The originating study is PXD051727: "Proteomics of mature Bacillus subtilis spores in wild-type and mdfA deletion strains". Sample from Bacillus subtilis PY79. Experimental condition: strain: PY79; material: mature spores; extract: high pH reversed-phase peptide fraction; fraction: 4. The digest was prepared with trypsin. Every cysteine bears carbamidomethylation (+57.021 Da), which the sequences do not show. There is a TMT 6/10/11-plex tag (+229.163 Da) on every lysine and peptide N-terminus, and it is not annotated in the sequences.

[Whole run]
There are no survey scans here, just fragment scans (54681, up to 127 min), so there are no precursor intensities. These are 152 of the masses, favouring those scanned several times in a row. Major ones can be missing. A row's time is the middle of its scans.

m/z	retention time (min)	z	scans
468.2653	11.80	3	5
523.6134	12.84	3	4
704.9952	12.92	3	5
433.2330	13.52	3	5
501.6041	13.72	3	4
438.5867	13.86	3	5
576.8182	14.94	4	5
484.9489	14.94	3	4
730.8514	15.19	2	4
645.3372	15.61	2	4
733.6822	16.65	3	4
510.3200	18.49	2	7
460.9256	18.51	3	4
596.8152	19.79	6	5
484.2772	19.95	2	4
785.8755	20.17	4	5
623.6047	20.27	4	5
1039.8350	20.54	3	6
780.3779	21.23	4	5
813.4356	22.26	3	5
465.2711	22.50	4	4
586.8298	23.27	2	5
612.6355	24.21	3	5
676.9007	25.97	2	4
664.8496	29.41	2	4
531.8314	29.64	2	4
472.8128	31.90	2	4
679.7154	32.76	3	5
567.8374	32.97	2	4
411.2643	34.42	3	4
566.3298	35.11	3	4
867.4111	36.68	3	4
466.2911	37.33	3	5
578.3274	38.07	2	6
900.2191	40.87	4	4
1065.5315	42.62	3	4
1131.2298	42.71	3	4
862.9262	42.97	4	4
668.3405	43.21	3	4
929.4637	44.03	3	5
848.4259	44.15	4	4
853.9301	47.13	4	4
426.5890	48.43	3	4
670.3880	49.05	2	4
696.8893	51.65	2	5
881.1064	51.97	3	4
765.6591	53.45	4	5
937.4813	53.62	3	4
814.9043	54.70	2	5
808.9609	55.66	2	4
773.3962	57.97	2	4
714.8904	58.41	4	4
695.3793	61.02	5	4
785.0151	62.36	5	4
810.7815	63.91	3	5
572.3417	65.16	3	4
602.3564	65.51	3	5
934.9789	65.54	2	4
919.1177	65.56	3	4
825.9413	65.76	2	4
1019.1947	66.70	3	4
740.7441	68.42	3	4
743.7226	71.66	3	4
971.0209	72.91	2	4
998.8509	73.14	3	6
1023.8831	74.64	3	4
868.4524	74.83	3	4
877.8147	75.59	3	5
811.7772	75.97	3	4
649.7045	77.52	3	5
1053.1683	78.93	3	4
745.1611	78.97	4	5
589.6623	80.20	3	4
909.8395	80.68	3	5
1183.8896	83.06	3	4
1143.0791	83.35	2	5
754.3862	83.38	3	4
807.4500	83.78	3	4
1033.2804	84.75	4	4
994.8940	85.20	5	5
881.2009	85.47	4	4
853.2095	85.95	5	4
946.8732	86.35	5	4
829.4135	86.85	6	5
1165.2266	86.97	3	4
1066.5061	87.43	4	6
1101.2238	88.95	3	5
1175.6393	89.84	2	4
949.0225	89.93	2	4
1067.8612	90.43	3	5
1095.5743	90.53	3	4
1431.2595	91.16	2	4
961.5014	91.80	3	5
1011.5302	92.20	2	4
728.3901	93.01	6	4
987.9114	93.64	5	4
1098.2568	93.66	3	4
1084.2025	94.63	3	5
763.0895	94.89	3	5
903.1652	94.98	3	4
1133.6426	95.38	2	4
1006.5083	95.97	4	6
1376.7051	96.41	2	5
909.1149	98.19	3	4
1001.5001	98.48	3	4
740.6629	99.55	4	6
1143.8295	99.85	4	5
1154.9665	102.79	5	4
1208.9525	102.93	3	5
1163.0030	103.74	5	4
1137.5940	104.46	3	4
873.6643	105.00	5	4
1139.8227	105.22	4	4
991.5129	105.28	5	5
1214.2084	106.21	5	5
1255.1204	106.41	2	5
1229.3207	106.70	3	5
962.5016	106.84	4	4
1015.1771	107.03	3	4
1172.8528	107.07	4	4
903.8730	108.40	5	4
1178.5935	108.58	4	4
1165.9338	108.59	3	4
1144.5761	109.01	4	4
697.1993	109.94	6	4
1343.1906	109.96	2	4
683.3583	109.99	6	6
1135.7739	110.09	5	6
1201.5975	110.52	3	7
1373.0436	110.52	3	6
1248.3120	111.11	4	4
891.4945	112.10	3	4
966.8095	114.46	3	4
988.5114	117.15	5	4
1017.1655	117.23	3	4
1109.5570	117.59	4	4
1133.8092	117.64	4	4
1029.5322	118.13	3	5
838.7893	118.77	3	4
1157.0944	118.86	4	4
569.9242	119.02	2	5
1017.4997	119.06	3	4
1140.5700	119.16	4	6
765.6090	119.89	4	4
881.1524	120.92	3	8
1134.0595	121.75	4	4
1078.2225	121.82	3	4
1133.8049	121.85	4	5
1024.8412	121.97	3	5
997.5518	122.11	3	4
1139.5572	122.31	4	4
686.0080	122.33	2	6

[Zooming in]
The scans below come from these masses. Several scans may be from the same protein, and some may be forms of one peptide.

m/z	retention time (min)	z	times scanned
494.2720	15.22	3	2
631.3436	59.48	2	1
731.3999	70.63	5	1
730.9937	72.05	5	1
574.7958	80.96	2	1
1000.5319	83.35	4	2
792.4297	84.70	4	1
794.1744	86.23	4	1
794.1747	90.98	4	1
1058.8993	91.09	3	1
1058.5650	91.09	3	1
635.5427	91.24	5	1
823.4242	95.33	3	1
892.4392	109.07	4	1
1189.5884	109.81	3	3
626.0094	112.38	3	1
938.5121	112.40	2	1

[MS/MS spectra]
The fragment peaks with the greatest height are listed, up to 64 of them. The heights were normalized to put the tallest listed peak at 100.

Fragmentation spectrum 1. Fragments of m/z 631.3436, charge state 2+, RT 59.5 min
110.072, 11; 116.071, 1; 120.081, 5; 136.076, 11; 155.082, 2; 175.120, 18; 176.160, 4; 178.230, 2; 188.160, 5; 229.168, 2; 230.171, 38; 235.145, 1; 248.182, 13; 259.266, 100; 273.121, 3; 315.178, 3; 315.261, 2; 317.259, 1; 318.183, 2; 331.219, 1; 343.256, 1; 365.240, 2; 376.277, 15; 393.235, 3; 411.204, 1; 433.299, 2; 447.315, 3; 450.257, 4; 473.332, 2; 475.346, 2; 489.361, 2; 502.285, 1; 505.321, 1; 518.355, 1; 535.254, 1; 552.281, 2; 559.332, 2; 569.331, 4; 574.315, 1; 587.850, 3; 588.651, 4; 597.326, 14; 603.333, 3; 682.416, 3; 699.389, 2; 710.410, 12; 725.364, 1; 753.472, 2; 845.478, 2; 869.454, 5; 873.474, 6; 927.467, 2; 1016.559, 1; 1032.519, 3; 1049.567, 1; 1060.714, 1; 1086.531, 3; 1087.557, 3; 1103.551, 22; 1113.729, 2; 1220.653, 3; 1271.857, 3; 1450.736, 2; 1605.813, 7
Peptide candidates:
* YGFIYVDR: 0.99
Source protein: Aryl-phospho-beta-D-glucosidase BglH (bglH, P40740)
Identified fragments: whole tag (230.17); y1 (175.12); b3 (597.33); b4 (710.41); immonium Y (136.08); b5 (873.47); immonium F (120.08); y7 (869.45); a3 (569.33); b2 (450.26); a4 (682.42); y2-17 (273.12); b1 (393.24); a5 (845.48); a1 (365.24); y4 (552.28); int(GFI) (318.18); y4-17 (535.25)

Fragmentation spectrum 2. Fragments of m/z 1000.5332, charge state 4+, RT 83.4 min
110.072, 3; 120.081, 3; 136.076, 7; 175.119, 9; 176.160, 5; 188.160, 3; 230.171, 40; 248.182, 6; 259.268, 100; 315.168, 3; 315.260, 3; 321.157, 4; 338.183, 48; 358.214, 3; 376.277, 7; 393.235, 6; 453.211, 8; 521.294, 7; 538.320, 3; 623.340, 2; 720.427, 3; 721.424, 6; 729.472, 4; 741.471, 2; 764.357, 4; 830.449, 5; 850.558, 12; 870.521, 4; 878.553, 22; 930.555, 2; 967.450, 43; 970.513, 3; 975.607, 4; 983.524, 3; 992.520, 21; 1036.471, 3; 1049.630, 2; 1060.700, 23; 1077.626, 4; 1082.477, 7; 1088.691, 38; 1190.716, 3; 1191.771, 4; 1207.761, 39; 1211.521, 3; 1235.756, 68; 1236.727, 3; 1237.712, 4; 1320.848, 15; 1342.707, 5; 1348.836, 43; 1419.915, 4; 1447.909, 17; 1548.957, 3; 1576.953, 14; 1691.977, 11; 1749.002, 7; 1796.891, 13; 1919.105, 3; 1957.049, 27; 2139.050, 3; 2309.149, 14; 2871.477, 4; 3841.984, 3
Peptide candidates:
* YQKPLFIVENGLGAVDKVEEDGTIQDDYR: 0.90
Source protein: Aryl-phospho-beta-D-glucosidase BglH (bglH, P40740)
Identified fragments: b6 (1235.76); y2 (338.18); y8 (967.45); b7 (1348.84); whole tag (230.17); a6 (1207.76); b5 (1088.69); a5 (1060.70); b3 (878.55); b8 (1447.91); a7 (1320.85); b9 (1576.95); y19 (2309.15); y13 (1796.89); a3 (850.56); y1 (175.12); y3 (453.21); b2 (521.29); y9 (1082.48); immonium Y (136.08); b1 (393.24); a8 (1419.92); y2-17 (321.16); b4 (975.61); int(PLF) (358.21); y17 (2139.05); y10 (1211.52); a9 (1548.96); immonium F (120.08)

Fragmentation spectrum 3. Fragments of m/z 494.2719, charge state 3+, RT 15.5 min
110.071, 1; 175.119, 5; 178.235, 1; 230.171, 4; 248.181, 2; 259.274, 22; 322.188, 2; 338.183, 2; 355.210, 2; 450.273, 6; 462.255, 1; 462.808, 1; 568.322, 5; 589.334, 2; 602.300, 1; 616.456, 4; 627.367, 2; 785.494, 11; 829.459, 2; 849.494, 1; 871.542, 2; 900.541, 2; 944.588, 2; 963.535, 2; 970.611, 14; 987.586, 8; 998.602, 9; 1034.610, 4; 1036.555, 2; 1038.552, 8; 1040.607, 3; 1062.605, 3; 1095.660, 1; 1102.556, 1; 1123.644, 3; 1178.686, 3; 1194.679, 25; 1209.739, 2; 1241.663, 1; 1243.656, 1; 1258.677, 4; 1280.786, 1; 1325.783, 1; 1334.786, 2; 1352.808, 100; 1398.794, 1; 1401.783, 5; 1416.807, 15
Peptide candidates:
* M[+15.9949]KDNVPM[+15.9949]R: 0.50
Source protein: tRNA-2-methylthio-N(6)-dimethylallyladenosine synthase (miaB, O31778), if the peptide is right
Identified fragments: b3-64 (785.49); b5-64 (998.60); y5-64 (568.32); y1 (175.12); whole tag (230.17); a5 (1034.61); y7-64 (1040.61); b5 (1062.61); b4 (963.54); y3-64 (355.21); b3 (849.49); b6-64 (1095.66)

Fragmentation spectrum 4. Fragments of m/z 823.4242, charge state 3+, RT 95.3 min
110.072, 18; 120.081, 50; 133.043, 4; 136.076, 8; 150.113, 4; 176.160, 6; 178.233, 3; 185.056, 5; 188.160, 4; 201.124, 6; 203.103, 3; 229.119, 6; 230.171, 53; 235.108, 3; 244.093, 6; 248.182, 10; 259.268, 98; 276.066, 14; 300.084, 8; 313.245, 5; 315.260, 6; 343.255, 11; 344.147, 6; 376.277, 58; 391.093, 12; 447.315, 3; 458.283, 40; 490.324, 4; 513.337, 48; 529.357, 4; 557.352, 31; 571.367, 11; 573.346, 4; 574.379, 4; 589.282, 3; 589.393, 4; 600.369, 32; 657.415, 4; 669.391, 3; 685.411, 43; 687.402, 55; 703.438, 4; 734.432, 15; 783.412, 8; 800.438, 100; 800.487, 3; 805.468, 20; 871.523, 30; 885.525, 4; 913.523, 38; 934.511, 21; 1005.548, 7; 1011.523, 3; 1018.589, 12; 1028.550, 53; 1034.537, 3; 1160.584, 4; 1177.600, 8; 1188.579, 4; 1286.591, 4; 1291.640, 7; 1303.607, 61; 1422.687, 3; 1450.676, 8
Peptide candidates:
* IDVQDLDCDFFALSSHK: 0.99
Source protein: Cysteine desulfurase SufS (sufS, O32164)
Identified fragments: b5 (800.44); b9 (1303.61); y1 (376.28); y4 (687.40); b7 (1028.55); whole tag (230.17); immonium F (120.08); y2 (513.34); b4 (685.41); b2 (458.28); b6 (913.52); y3 (600.37); b3 (557.35); y6 (871.52); immonium H (110.07); int(DC) (276.07); int(DCD) (391.09); y7 (1018.59); b1 (343.26); b10 (1450.68); b5-17 (783.41); a1 (315.26); int(LS) (201.12); int(QD) (244.09); int(DL) (229.12); int(DLD) (344.15); immonium C(cam) (133.04); b9-17 (1286.59); a3 (529.36); a4 (657.42); b8 (1188.58); a8 (1160.58); a6 (885.53); y4-18 (669.39); y5 (800.49); a10 (1422.69); b7-17 (1011.52)

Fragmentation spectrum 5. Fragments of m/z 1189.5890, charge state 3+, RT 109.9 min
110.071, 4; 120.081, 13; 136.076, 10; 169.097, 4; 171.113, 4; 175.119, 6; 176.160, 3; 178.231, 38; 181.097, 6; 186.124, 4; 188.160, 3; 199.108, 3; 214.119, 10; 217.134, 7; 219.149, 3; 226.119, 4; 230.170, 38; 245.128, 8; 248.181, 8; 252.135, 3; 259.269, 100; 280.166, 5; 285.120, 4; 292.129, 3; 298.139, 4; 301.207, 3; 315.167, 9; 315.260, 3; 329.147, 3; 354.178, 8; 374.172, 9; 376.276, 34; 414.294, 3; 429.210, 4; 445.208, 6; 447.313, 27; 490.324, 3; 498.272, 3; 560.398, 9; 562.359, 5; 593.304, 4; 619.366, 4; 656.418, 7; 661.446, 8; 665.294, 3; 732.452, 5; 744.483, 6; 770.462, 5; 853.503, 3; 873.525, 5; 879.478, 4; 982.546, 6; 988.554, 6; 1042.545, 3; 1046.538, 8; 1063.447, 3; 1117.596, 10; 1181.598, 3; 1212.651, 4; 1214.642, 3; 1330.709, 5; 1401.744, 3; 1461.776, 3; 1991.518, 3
Peptide candidates:
* ALLENM[+15.9949]EPAEFGGEM[+15.9949]IDFVGLYESTWK: 0.90
Source protein: Cysteine desulfurase SufS (sufS, O32164)
Identified fragments: whole tag (230.17); y1 (376.28); immonium F (120.08); immonium Y (136.08); b7 (1046.54); b4 (656.42); b7-64 (982.55); y2 (562.36); b5 (770.46); y5 (879.48); y8 (1212.65); b1 (301.21); y6 (1042.55); b6-64 (853.50); b2 (414.29); b9 (1214.64)

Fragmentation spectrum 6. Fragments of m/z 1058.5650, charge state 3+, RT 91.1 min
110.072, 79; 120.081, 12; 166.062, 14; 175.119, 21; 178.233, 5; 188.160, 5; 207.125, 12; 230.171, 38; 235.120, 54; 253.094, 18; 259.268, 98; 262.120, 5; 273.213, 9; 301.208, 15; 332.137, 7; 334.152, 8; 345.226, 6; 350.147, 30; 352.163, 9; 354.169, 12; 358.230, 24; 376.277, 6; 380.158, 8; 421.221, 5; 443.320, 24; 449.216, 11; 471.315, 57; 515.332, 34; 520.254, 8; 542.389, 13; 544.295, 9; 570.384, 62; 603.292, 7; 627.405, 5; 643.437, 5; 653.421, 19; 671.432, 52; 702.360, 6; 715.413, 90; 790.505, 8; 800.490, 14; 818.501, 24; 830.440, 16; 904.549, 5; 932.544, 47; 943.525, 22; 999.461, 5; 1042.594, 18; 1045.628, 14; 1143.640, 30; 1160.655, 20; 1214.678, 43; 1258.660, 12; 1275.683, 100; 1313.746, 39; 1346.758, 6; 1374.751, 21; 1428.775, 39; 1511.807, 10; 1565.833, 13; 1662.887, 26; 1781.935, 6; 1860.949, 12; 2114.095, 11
Peptide candidates:
* AGLVTFNLDDVHPHDVATVLDAEGIAVR: 0.99
Source protein: Cysteine desulfurase SufS (sufS, O32164)
Identified fragments: b10 (1275.68); y7 (715.41); immonium H (110.07); b4 (570.38); b3 (471.32); int(HP) (235.12); b5 (671.43); b7 (932.54); y12 (1214.68); y13 (1313.75); y14 (1428.78); whole tag (230.17); y5 (515.33); y11 (1143.64); int(PHD) (350.15); y16 (1662.89); a3 (443.32); b6 (818.50); b2 (358.23); y9 (943.53); b11 (1374.75); y1 (175.12); b9 (1160.66); b5-18 (653.42); y10 (1042.59); int(HD) (253.09); y8 (830.44); b1 (301.21); b8 (1045.63); b6-18 (800.49); y15 (1565.83); a4 (542.39); b10-17 (1258.66); b15 (1860.95); immonium F (120.08); int(HP-28) (207.13); b18-18 (2114.10); int(DVHP) (449.22); b12 (1511.81); a1 (273.21); int(DVH) (352.16); int(PHDVA) (520.25); a6 (790.51); y17-18 (1781.94); a11 (1346.76); y3 (345.23); int(FN) (262.12); a7 (904.55); a5 (643.44)

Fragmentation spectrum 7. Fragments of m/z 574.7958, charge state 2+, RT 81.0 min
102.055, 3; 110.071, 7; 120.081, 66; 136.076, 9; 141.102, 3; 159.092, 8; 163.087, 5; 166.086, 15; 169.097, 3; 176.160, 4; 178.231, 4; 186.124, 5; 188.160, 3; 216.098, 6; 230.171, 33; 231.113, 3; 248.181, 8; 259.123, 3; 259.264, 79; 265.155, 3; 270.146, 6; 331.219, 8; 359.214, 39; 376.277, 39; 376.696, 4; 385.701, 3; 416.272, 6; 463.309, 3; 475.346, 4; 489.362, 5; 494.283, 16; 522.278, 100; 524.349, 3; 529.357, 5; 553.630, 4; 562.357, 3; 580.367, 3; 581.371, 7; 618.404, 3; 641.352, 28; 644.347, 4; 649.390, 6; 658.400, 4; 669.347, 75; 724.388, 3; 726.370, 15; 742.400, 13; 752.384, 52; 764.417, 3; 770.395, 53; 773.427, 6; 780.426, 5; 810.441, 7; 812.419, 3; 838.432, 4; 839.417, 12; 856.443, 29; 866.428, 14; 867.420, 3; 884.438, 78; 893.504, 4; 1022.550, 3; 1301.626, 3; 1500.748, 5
Peptide candidates:
* EYFTNVF: 0.99
Source protein: Cysteine desulfurase SufS (sufS, O32164)
Identified fragments: b2 (522.28); b5 (884.44); b3 (669.35); immonium F (120.08); b4 (770.40); b4-18 (752.38); b1 (359.21); whole tag (230.17); a5 (856.44); a3 (641.35); a2 (494.28); y1 (166.09); b5-18 (866.43); a4 (742.40); immonium Y (136.08); a1 (331.22); int(TN) (216.10); y2 (265.16); immonium E (102.06)

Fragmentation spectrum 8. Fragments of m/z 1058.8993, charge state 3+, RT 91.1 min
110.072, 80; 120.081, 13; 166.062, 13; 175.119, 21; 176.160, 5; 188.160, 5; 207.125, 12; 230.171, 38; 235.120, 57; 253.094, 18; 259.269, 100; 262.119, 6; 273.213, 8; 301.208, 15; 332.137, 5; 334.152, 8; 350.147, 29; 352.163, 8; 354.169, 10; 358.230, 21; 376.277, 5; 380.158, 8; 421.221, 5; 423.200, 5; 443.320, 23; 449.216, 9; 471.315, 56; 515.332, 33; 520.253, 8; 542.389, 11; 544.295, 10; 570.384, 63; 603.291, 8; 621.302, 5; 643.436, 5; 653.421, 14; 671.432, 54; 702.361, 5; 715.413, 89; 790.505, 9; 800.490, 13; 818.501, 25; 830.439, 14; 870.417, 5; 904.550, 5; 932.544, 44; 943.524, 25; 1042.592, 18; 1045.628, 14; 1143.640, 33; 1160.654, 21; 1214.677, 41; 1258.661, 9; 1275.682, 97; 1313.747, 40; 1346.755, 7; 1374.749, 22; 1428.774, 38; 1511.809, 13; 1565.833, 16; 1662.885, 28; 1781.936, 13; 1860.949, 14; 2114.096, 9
Peptide candidates:
* AGLVTFNLDDVHPHDVATVLDAEGIAVR isolated at M+1: 0.99
Source protein: Cysteine desulfurase SufS (sufS, O32164)
Identified fragments: b10 (1275.68); y7 (715.41); immonium H (110.07); b4 (570.38); int(HP) (235.12); b3 (471.32); b5 (671.43); b7 (932.54); y12 (1214.68); y13 (1313.75); whole tag (230.17); y14 (1428.77); y5 (515.33); y11 (1143.64); int(PHD) (350.15); y16 (1662.89); b6 (818.50); y9 (943.52); a3 (443.32); b11 (1374.75); b9 (1160.65); y1 (175.12); b2 (358.23); y10 (1042.59); int(HD) (253.09); y15 (1565.83); b1 (301.21); b5-18 (653.42); y8 (830.44); b8 (1045.63); b15 (1860.95); y17-18 (1781.94); b12 (1511.81); immonium F (120.08); b6-18 (800.49); int(HP-28) (207.13); a4 (542.39); b10-17 (1258.66); int(DVHP) (449.22); b18-18 (2114.10); a6 (790.51); a1 (273.21); int(PHDVA) (520.25); int(DVH) (352.16); a11 (1346.76); int(FN) (262.12); int(PHDVAT) (621.30); a7 (904.55); int(HDVA) (423.20); a5 (643.44)

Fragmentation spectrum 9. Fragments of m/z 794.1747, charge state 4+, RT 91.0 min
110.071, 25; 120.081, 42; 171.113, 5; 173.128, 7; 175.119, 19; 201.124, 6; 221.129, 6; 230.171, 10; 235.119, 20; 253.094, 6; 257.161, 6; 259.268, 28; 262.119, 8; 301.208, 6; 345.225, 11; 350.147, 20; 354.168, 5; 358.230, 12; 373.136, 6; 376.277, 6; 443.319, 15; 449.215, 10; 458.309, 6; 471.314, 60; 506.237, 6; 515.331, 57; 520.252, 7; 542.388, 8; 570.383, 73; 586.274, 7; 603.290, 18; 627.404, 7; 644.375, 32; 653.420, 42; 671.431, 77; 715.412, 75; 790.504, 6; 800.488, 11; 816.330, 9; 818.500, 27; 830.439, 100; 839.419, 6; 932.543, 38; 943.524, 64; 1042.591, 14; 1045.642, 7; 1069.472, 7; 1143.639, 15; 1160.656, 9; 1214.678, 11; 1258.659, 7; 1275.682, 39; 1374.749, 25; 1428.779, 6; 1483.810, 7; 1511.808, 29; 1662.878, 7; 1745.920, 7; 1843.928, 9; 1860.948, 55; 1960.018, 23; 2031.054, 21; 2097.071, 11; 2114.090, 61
Same neutral mass as scan 6, in a different charge state and at about the same time. Recurring here: scan 6's y7, y8, y9, y10, y11, y12, y14 and y16.
Peptide candidates:
* AGLVTFNLDDVHPHDVATVLDAEGIAVR: 0.99
Source protein: Cysteine desulfurase SufS (sufS, O32164)
Identified fragments: y8 (830.44); b5 (671.43); y7 (715.41); b4 (570.38); y9 (943.52); b18-18 (2114.09); b3 (471.31); y5 (515.33); b15 (1860.95); immonium F (120.08); b5-18 (653.42); b10 (1275.68); b7 (932.54); y6 (644.38); b12 (1511.81); b6 (818.50); b11 (1374.75); immonium H (110.07); b16 (1960.02); b17 (2031.05); int(HP) (235.12); int(PHD) (350.15); y1 (175.12); y11 (1143.64); a3 (443.32); y10 (1042.59); b2 (358.23); b6-18 (800.49); y12 (1214.68); y3 (345.23); whole tag (230.17); int(DVHP) (449.22); b9 (1160.66); b15-17 (1843.93); a4 (542.39); int(FN) (262.12); y16 (1662.88); int(VT-28) (173.13); b14 (1745.92); a12 (1483.81); int(PHDVA) (520.25); b10-17 (1258.66); int(DAEG) (373.14); int(VT) (201.12); b1 (301.21); y14 (1428.78); int(HD) (253.09); y2-17 (257.16); a6 (790.50); y4 (458.31); int(GL) (171.11)

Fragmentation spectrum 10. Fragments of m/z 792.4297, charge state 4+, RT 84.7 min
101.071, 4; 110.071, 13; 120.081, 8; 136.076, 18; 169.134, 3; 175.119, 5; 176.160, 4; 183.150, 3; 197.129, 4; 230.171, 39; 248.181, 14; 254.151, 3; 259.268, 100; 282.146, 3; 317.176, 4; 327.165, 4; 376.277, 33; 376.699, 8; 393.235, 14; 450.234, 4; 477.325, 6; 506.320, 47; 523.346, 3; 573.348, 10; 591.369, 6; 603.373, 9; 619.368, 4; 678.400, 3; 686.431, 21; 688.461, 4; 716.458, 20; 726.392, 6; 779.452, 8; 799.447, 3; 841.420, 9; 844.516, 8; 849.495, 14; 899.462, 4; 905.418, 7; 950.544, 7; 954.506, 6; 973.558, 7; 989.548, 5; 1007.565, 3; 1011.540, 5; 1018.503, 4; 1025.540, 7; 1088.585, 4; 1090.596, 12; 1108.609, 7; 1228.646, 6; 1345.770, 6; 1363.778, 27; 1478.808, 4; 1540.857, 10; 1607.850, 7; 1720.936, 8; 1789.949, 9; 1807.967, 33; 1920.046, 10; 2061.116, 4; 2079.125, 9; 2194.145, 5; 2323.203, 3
Peptide candidates:
* YIPLQEDGTISLEDVRETVTSNTK: 0.99
Source protein: Cysteine desulfurase SufS (sufS, O32164)
Identified fragments: b2 (506.32); whole tag (230.17); y1 (376.28); y14 (1807.97); y10 (1363.78); b4 (716.46); immonium Y (136.08); b1 (393.24); y8-18 (1090.60); y14-18 (1789.95); b3 (603.37); y17 (2079.13); y5 (779.45); b5 (844.52); y13 (1720.94); y8 (1108.61); y12 (1607.85); b6 (973.56); y2 (477.33); y3 (591.37); b9-18 (1228.65); y10-18 (1345.77); y18 (2194.15); y11 (1478.81); y17-18 (2061.12); immonium Q (101.07); b7 (1088.59); a4 (688.46); y4 (678.40); y19 (2323.20)

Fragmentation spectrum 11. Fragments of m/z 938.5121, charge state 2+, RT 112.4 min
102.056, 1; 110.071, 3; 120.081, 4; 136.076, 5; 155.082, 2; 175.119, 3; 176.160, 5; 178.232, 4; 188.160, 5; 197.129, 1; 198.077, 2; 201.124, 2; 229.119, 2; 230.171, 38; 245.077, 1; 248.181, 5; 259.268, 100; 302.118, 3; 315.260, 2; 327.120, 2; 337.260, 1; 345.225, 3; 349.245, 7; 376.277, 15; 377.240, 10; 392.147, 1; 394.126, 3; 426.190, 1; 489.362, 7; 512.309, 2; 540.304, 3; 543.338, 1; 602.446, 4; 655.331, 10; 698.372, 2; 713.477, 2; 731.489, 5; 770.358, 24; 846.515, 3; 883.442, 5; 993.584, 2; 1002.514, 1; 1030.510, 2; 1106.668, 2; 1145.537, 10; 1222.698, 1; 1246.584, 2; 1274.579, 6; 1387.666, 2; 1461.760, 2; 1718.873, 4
Peptide candidates:
* FYDDLFDELLK: 0.99
Source protein: Aryl-phospho-beta-D-glucosidase BglH (bglH, P40740)
Identified fragments: whole tag (230.17); b4 (770.36); y1 (376.28); b3 (655.33); b1 (377.24); b7 (1145.54); y2 (489.36); a1 (349.25); b8 (1274.58); b5 (883.44); y4 (731.49); immonium Y (136.08); immonium F (120.08); y3 (602.45); b2 (540.30); int(YDD) (394.13); y5 (846.52); b6 (1030.51); y7 (1106.67); a2 (512.31); b9 (1387.67); y6 (993.58); a8 (1246.58); y4-18 (713.48); a6 (1002.51); int(FDE) (392.15); immonium E (102.06)

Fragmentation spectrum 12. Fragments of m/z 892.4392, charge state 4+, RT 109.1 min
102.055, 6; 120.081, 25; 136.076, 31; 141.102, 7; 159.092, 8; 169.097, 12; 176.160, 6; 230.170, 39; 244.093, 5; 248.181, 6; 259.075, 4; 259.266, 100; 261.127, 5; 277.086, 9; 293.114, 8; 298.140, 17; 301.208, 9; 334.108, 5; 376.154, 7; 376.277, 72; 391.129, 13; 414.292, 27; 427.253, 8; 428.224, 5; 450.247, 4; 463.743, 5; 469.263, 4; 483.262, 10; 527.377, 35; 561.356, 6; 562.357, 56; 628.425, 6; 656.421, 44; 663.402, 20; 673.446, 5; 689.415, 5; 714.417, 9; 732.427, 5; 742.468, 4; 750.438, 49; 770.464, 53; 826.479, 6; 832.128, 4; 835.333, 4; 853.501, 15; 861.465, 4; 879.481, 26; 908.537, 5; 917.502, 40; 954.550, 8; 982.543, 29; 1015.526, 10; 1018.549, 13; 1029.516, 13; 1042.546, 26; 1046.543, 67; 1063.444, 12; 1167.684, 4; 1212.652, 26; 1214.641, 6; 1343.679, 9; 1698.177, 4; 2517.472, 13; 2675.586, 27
The same neutral mass as scan 5, at another charge. The peaks in common include that scan's b5, b7, b9, y1, y2, y5, y6 and y8.
Peptide candidates:
* ALLENM[+15.9949]EPAEFGGEM[+15.9949]IDFVGLYESTWK: 0.99
Source protein: Cysteine desulfurase SufS (sufS, O32164)
Identified fragments: y1 (376.28); b7 (1046.54); y2 (562.36); b5 (770.46); y4 (750.44); b4 (656.42); b6 (917.50); whole tag (230.17); b3 (527.38); immonium Y (136.08); b7-64 (982.54); b2 (414.29); y8 (1212.65); y5 (879.48); y6 (1042.55); immonium F (120.08); y3 (663.40); int(EPA) (298.14); b6-64 (853.50); int(ENM[+15.9949]) (391.13); b7-17 (1029.52); a7 (1018.55); int(PA) (169.10); int(M[+15.9949]E) (277.09); b10 (1343.68); b1 (301.21); immonium W (159.09); int(YE) (293.11); int(PA-28) (141.10); int(M[+15.9949]ID) (376.15); b9 (1214.64); a4 (628.43); immonium E (102.06); y4-18 (732.43); int(GEM[+15.9949]) (334.11); int(M[+15.9949]I) (261.13); int(EN) (244.09); int(M[+15.9949]E-18) (259.08); a5 (742.47); y5-18 (861.47)

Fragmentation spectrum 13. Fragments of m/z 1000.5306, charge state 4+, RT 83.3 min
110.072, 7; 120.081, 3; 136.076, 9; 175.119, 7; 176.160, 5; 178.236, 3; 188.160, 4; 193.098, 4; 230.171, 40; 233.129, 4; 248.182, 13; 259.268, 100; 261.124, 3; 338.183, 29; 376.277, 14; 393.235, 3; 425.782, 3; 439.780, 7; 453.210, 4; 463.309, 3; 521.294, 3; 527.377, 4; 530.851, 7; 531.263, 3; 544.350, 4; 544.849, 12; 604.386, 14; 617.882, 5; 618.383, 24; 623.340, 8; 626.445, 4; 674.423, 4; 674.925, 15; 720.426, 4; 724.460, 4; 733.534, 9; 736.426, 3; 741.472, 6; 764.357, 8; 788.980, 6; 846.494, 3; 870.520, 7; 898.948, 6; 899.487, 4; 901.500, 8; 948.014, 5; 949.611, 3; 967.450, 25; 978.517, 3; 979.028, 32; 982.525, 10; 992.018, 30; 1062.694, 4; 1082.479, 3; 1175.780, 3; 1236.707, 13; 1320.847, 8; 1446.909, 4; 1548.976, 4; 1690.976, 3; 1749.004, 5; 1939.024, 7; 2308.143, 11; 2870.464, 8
Same precursor as scan 2 and at about the same time. The peaks in common include scan 2's b1, b2, y1, y2, y3, y8 and y9.
Peptide candidates:
* YQKPLFIVENGLGAVDKVEEDGTIQDDYR: 0.90
Source protein: Aryl-phospho-beta-D-glucosidase BglH (bglH, P40740)
Identified fragments: whole tag (230.17); y2 (338.18); y8 (967.45); b6(2+) (618.38); b7(2+) (674.93); b5(2+) (544.85); immonium Y (136.08); y1 (175.12); b3(2+) (439.78); y13(2+) (898.95); b9(2+) (788.98); b8(2+) (724.46); y3 (453.21); b1 (393.24); y9 (1082.48); immonium F (120.08); b2 (521.29)

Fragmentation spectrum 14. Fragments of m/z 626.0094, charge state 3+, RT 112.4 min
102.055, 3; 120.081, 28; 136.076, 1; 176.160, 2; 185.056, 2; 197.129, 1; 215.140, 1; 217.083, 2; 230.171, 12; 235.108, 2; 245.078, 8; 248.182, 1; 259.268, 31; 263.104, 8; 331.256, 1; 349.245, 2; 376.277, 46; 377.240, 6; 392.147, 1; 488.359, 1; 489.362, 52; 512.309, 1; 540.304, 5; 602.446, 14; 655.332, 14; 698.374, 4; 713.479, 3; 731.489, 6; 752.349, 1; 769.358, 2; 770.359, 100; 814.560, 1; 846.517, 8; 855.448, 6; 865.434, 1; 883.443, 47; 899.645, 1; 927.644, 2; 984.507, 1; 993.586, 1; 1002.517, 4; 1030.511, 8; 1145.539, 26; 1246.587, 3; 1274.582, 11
Same neutral mass as scan 11, in a different charge state and at about the same time. Recurring here: scan 11's b7, b8, y1, y2, y3, y4, y5 and y6.
Peptide candidates:
* FYDDLFDELLK: 0.99
Source protein: Aryl-phospho-beta-D-glucosidase BglH (bglH, P40740)
Identified fragments: b4 (770.36); y2 (489.36); b5 (883.44); y1 (376.28); immonium F (120.08); b7 (1145.54); y3 (602.45); b3 (655.33); whole tag (230.17); b8 (1274.58); y5 (846.52); b6 (1030.51); int(DE) (245.08); int(FD) (263.10); b1 (377.24); y4 (731.49); a5 (855.45); b2 (540.30); a6 (1002.52); a8 (1246.59); immonium E (102.06); y4-18 (713.48); int(DE-28) (217.08); a1 (349.25); int(FD-28) (235.11); a2 (512.31); int(FDE) (392.15); immonium Y (136.08); y6 (993.59); b5-18 (865.43); b4-18 (752.35)

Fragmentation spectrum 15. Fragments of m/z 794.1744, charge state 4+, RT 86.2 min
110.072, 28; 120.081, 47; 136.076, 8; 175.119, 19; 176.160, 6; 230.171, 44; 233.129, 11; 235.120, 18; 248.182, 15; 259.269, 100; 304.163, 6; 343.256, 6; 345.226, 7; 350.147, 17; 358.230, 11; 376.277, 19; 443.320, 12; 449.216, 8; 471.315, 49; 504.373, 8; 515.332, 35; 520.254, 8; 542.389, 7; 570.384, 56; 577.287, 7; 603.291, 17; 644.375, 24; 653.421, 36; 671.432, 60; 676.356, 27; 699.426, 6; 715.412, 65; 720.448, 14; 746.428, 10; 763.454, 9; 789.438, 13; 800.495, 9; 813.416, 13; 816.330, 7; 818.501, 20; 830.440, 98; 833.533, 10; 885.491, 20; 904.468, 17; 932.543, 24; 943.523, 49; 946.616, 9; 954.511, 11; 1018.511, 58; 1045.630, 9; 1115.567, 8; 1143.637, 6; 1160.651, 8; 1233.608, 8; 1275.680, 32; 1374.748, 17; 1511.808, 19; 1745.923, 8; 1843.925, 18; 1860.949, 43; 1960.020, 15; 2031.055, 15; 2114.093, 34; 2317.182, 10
The same precursor as scan 9, but 5 min earlier. Shared peaks include scan 9's y1, y3, y5, y6, y7, y8, y9 and y11.
Peptide candidates:
* AGLVTFNLDDVHPHDVATVLDAEGIAVR: 0.99
Source protein: Cysteine desulfurase SufS (sufS, O32164)
Identified fragments: y8 (830.44); y7 (715.41); b5 (671.43); b4 (570.38); y9 (943.52); b3 (471.32); immonium F (120.08); whole tag (230.17); b15 (1860.95); b5-18 (653.42); y5 (515.33); b18-18 (2114.09); b10 (1275.68); immonium H (110.07); y6 (644.38); b7 (932.54); b6 (818.50); y1 (175.12); b12 (1511.81); b15-17 (1843.93); int(HP) (235.12); int(PHD) (350.15); b11 (1374.75); b17 (2031.06); b16 (1960.02); y8-17 (813.42); a3 (443.32); b2 (358.23); b6-18 (800.50); b8 (1045.63); b9 (1160.65); b14 (1745.92); int(PHDVA) (520.25); int(DVHP) (449.22); y3 (345.23); a4 (542.39); y11 (1143.64)

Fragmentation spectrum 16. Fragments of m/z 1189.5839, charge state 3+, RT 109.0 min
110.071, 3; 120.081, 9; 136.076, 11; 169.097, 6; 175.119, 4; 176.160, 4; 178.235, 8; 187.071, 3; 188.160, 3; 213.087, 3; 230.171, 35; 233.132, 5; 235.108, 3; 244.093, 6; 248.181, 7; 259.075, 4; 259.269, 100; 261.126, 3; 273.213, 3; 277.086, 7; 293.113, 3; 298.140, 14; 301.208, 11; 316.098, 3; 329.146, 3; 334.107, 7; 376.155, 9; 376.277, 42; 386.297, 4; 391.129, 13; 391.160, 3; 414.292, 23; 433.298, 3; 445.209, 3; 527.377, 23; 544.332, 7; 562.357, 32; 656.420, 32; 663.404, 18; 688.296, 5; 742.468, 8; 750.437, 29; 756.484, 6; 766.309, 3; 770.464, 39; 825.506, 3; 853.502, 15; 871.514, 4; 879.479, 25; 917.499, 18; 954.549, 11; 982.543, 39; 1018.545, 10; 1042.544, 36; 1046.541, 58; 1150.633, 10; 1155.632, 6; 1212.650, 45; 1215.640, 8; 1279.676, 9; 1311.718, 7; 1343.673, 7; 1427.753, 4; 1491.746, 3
Same neutral mass as scan 12, at another charge and at about the same time. Shared peaks include scan 12's b10, y1, y2, y3, y4, y5, y6 and y8.
Peptide candidates:
* ALLENM[+15.9949]EPAEFGGEM[+15.9949]IDFVGLYESTWK: 0.99
Source protein: Cysteine desulfurase SufS (sufS, O32164)
Identified fragments: b7 (1046.54); y8 (1212.65); y1 (376.28); b5 (770.46); b7-64 (982.54); y6 (1042.54); whole tag (230.17); y2 (562.36); b4 (656.42); y4 (750.44); y5 (879.48); b2 (414.29); b3 (527.38); y3 (663.40); b6 (917.50); b6-64 (853.50); int(EPA) (298.14); int(ENM[+15.9949]) (391.13); b1 (301.21); immonium Y (136.08); b9-64 (1150.63); a7 (1018.55); b10-64 (1279.68); int(M[+15.9949]ID) (376.16); immonium F (120.08); a5 (742.47); y9 (1311.72); int(M[+15.9949]E) (277.09); int(GEM[+15.9949]) (334.11); b10 (1343.67); y7 (1155.63); int(EN) (244.09); int(PA) (169.10); int(M[+15.9949]I-28) (233.13); a2 (386.30); int(M[+15.9949]E-18) (259.08); a1 (273.21); int(YE) (293.11); int(M[+15.9949]I) (261.13); int(PAEF) (445.21); int(GE) (187.07); int(GEM[+15.9949]-18) (316.10); int(EFGG) (391.16)

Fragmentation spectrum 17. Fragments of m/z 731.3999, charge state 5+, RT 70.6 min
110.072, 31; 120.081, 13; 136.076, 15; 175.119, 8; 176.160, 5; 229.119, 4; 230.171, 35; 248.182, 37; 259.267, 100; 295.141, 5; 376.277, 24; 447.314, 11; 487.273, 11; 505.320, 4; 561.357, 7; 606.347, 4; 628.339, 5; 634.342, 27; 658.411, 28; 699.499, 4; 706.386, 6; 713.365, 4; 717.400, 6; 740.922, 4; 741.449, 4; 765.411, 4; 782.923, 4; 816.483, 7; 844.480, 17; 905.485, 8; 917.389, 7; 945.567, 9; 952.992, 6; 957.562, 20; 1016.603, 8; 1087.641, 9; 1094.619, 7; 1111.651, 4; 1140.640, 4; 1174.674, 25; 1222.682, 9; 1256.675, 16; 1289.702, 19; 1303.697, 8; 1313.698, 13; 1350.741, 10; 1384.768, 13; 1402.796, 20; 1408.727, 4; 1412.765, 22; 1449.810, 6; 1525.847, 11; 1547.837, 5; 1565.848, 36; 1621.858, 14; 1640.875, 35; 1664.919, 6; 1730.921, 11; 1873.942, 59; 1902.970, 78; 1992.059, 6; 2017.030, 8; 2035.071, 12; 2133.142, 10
Peptide candidates:
* EQFPILHQQVN[+0.9840]GHDLVYLDSAATSQKPR isolated at M+2: 0.85
* EQFPILHQQVNGHDLVYLDSAATSQKPR isolated at M+3: 0.05
Deamidation and a 13C precursor both add about 1 Da.
Source protein: Cysteine desulfurase SufS (sufS, O32164)
Identified fragments for the leading candidate: b14 (1873.94); y12 (1565.85); whole tag (230.17); immonium H (110.07); b3 (634.34); y9 (1174.67); b6 (957.56); y11 (1402.80); y10 (1289.70); b5 (844.48); immonium Y (136.08); b12 (1621.86); y11-18 (1384.77); immonium F (120.08); b2 (487.27); b9 (1350.74); b8 (1222.68); y8 (1087.64); y6 (945.57); y1 (175.12); y7 (1016.60); b7 (1094.62); a5 (816.48); y13 (1664.92); b10 (1449.81); y12-18 (1547.84); a3 (606.35); b11(2+) (782.92); int(DL) (229.12)

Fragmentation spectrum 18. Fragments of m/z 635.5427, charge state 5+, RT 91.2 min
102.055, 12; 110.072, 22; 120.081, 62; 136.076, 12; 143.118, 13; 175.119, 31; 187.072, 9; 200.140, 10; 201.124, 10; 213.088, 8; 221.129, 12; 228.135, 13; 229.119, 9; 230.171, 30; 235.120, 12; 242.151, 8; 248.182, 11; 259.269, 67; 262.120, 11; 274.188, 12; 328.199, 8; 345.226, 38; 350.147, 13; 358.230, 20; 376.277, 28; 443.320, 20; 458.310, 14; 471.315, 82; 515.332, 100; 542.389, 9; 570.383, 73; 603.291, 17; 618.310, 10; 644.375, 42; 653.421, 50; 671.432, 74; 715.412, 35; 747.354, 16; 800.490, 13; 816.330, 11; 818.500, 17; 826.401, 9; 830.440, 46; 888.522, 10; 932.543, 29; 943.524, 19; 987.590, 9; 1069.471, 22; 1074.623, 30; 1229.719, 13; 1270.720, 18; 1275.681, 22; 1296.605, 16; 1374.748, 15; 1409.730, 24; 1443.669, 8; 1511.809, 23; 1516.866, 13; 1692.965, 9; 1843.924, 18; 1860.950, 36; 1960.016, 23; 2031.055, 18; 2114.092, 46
Same neutral mass as scan 6, in a different charge state and at about the same time. Recurring here: scan 6's b12, b15, y1, y3, y5, y7, y8 and y9.
Peptide candidates:
* AGLVTFNLDDVHPHDVATVLDAEGIAVR: 0.99
Source protein: Cysteine desulfurase SufS (sufS, O32164)
Identified fragments: y5 (515.33); b3 (471.32); b5 (671.43); b4 (570.38); immonium F (120.08); b5-18 (653.42); y8 (830.44); b18-18 (2114.09); y6 (644.38); y3 (345.23); b15 (1860.95); y7 (715.41); y1 (175.12); whole tag (230.17); b7 (932.54); b12 (1511.81); b16 (1960.02); b10 (1275.68); immonium H (110.07); b2 (358.23); a3 (443.32); y9 (943.52); b15-17 (1843.92); b17 (2031.06); b6 (818.50); b11 (1374.75); y4 (458.31); int(PHD) (350.15); int(NL) (228.14); b6-18 (800.49); int(HP) (235.12); immonium E (102.06); y2 (274.19); int(FN) (262.12); int(NL-28) (200.14); int(VT) (201.12); int(DA) (187.07); a4 (542.39); int(LD) (229.12); y3-17 (328.20); int(GIA) (242.15)

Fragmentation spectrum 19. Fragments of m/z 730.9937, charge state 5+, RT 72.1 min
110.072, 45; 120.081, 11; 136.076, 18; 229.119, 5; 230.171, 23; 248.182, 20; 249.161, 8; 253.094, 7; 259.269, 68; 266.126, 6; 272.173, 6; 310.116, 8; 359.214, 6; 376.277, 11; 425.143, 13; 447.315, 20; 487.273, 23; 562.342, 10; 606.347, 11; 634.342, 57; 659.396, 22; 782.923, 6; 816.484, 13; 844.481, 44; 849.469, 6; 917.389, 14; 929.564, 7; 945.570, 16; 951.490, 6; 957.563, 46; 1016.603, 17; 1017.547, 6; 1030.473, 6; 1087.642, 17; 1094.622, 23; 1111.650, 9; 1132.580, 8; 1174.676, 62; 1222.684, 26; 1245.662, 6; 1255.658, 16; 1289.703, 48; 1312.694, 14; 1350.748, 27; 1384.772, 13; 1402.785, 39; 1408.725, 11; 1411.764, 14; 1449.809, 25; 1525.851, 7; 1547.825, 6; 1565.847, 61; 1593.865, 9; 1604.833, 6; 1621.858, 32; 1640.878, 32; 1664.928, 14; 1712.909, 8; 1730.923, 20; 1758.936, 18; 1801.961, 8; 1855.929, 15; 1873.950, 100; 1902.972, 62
Peptide candidates:
* EQFPILHQQVN[+0.9840]GHDLVYLDSAATSQKPR: 0.95
Source protein: Cysteine desulfurase SufS (sufS, O32164)
Identified fragments: b14 (1873.95); y9 (1174.68); y12 (1565.85); b3 (634.34); y10 (1289.70); b6 (957.56); immonium H (110.07); b5 (844.48); y11 (1402.79); b12 (1621.86); b9 (1350.75); b8 (1222.68); b10 (1449.81); b2 (487.27); whole tag (230.17); b7 (1094.62); immonium Y (136.08); y7 (1016.60); y8 (1087.64); y6 (945.57); b14-18 (1855.93); y13 (1664.93); a5 (816.48); y11-18 (1384.77); int(N[+0.9840]GHD) (425.14); immonium F (120.08); a3 (606.35); a12 (1593.87); int(N[+0.9840]GH) (310.12); a6 (929.56); int(HD) (253.09); b12-17 (1604.83); y2 (272.17); b1 (359.21); b11(2+) (782.92); int(HQ) (266.13); int(DL) (229.12)

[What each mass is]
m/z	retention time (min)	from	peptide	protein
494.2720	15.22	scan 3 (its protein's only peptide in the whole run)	M[+15.9949]KDNVPM[+15.9949]R (uncertain)	miaB, if the peptide is right (rests on one peptide)
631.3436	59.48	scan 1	YGFIYVDR	bglH
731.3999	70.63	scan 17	EQFPILHQQVN[+0.9840]GHDLVYLDSAATSQKPR isolated at M+2	sufS
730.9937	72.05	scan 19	EQFPILHQQVN[+0.9840]GHDLVYLDSAATSQKPR	sufS
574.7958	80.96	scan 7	EYFTNVF	sufS
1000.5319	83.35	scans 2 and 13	YQKPLFIVENGLGAVDKVEEDGTIQDDYR	bglH
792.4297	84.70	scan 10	YIPLQEDGTISLEDVRETVTSNTK	sufS
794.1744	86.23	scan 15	AGLVTFNLDDVHPHDVATVLDAEGIAVR	sufS
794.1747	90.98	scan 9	AGLVTFNLDDVHPHDVATVLDAEGIAVR	sufS
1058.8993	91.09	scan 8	AGLVTFNLDDVHPHDVATVLDAEGIAVR isolated at M+1	sufS
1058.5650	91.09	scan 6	AGLVTFNLDDVHPHDVATVLDAEGIAVR	sufS
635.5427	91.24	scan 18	AGLVTFNLDDVHPHDVATVLDAEGIAVR	sufS
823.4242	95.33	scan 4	IDVQDLDCDFFALSSHK	sufS
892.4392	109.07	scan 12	ALLENM[+15.9949]EPAEFGGEM[+15.9949]IDFVGLYESTWK	sufS
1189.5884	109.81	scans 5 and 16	ALLENM[+15.9949]EPAEFGGEM[+15.9949]IDFVGLYESTWK	sufS
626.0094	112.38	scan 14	FYDDLFDELLK	bglH
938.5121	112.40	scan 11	FYDDLFDELLK	bglH

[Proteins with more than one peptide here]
- Scans 1, 2, 11, 13 and 14: 3 peptides of Aryl-phospho-beta-D-glucosidase BglH (bglH, P40740). These scans cover residues 108-118, 360-388 and 432-439 of its 469 residues.
- Scans 4, 5, 6, 7, 8, 9, 10, 12, 15, 16, 17, 18 and 19: 6 peptides of Cysteine desulfurase SufS (sufS, O32164). These scans cover residues 8-35, 141-164, 208-224, 239-265, 329-356 and 400-406 of its 406 residues.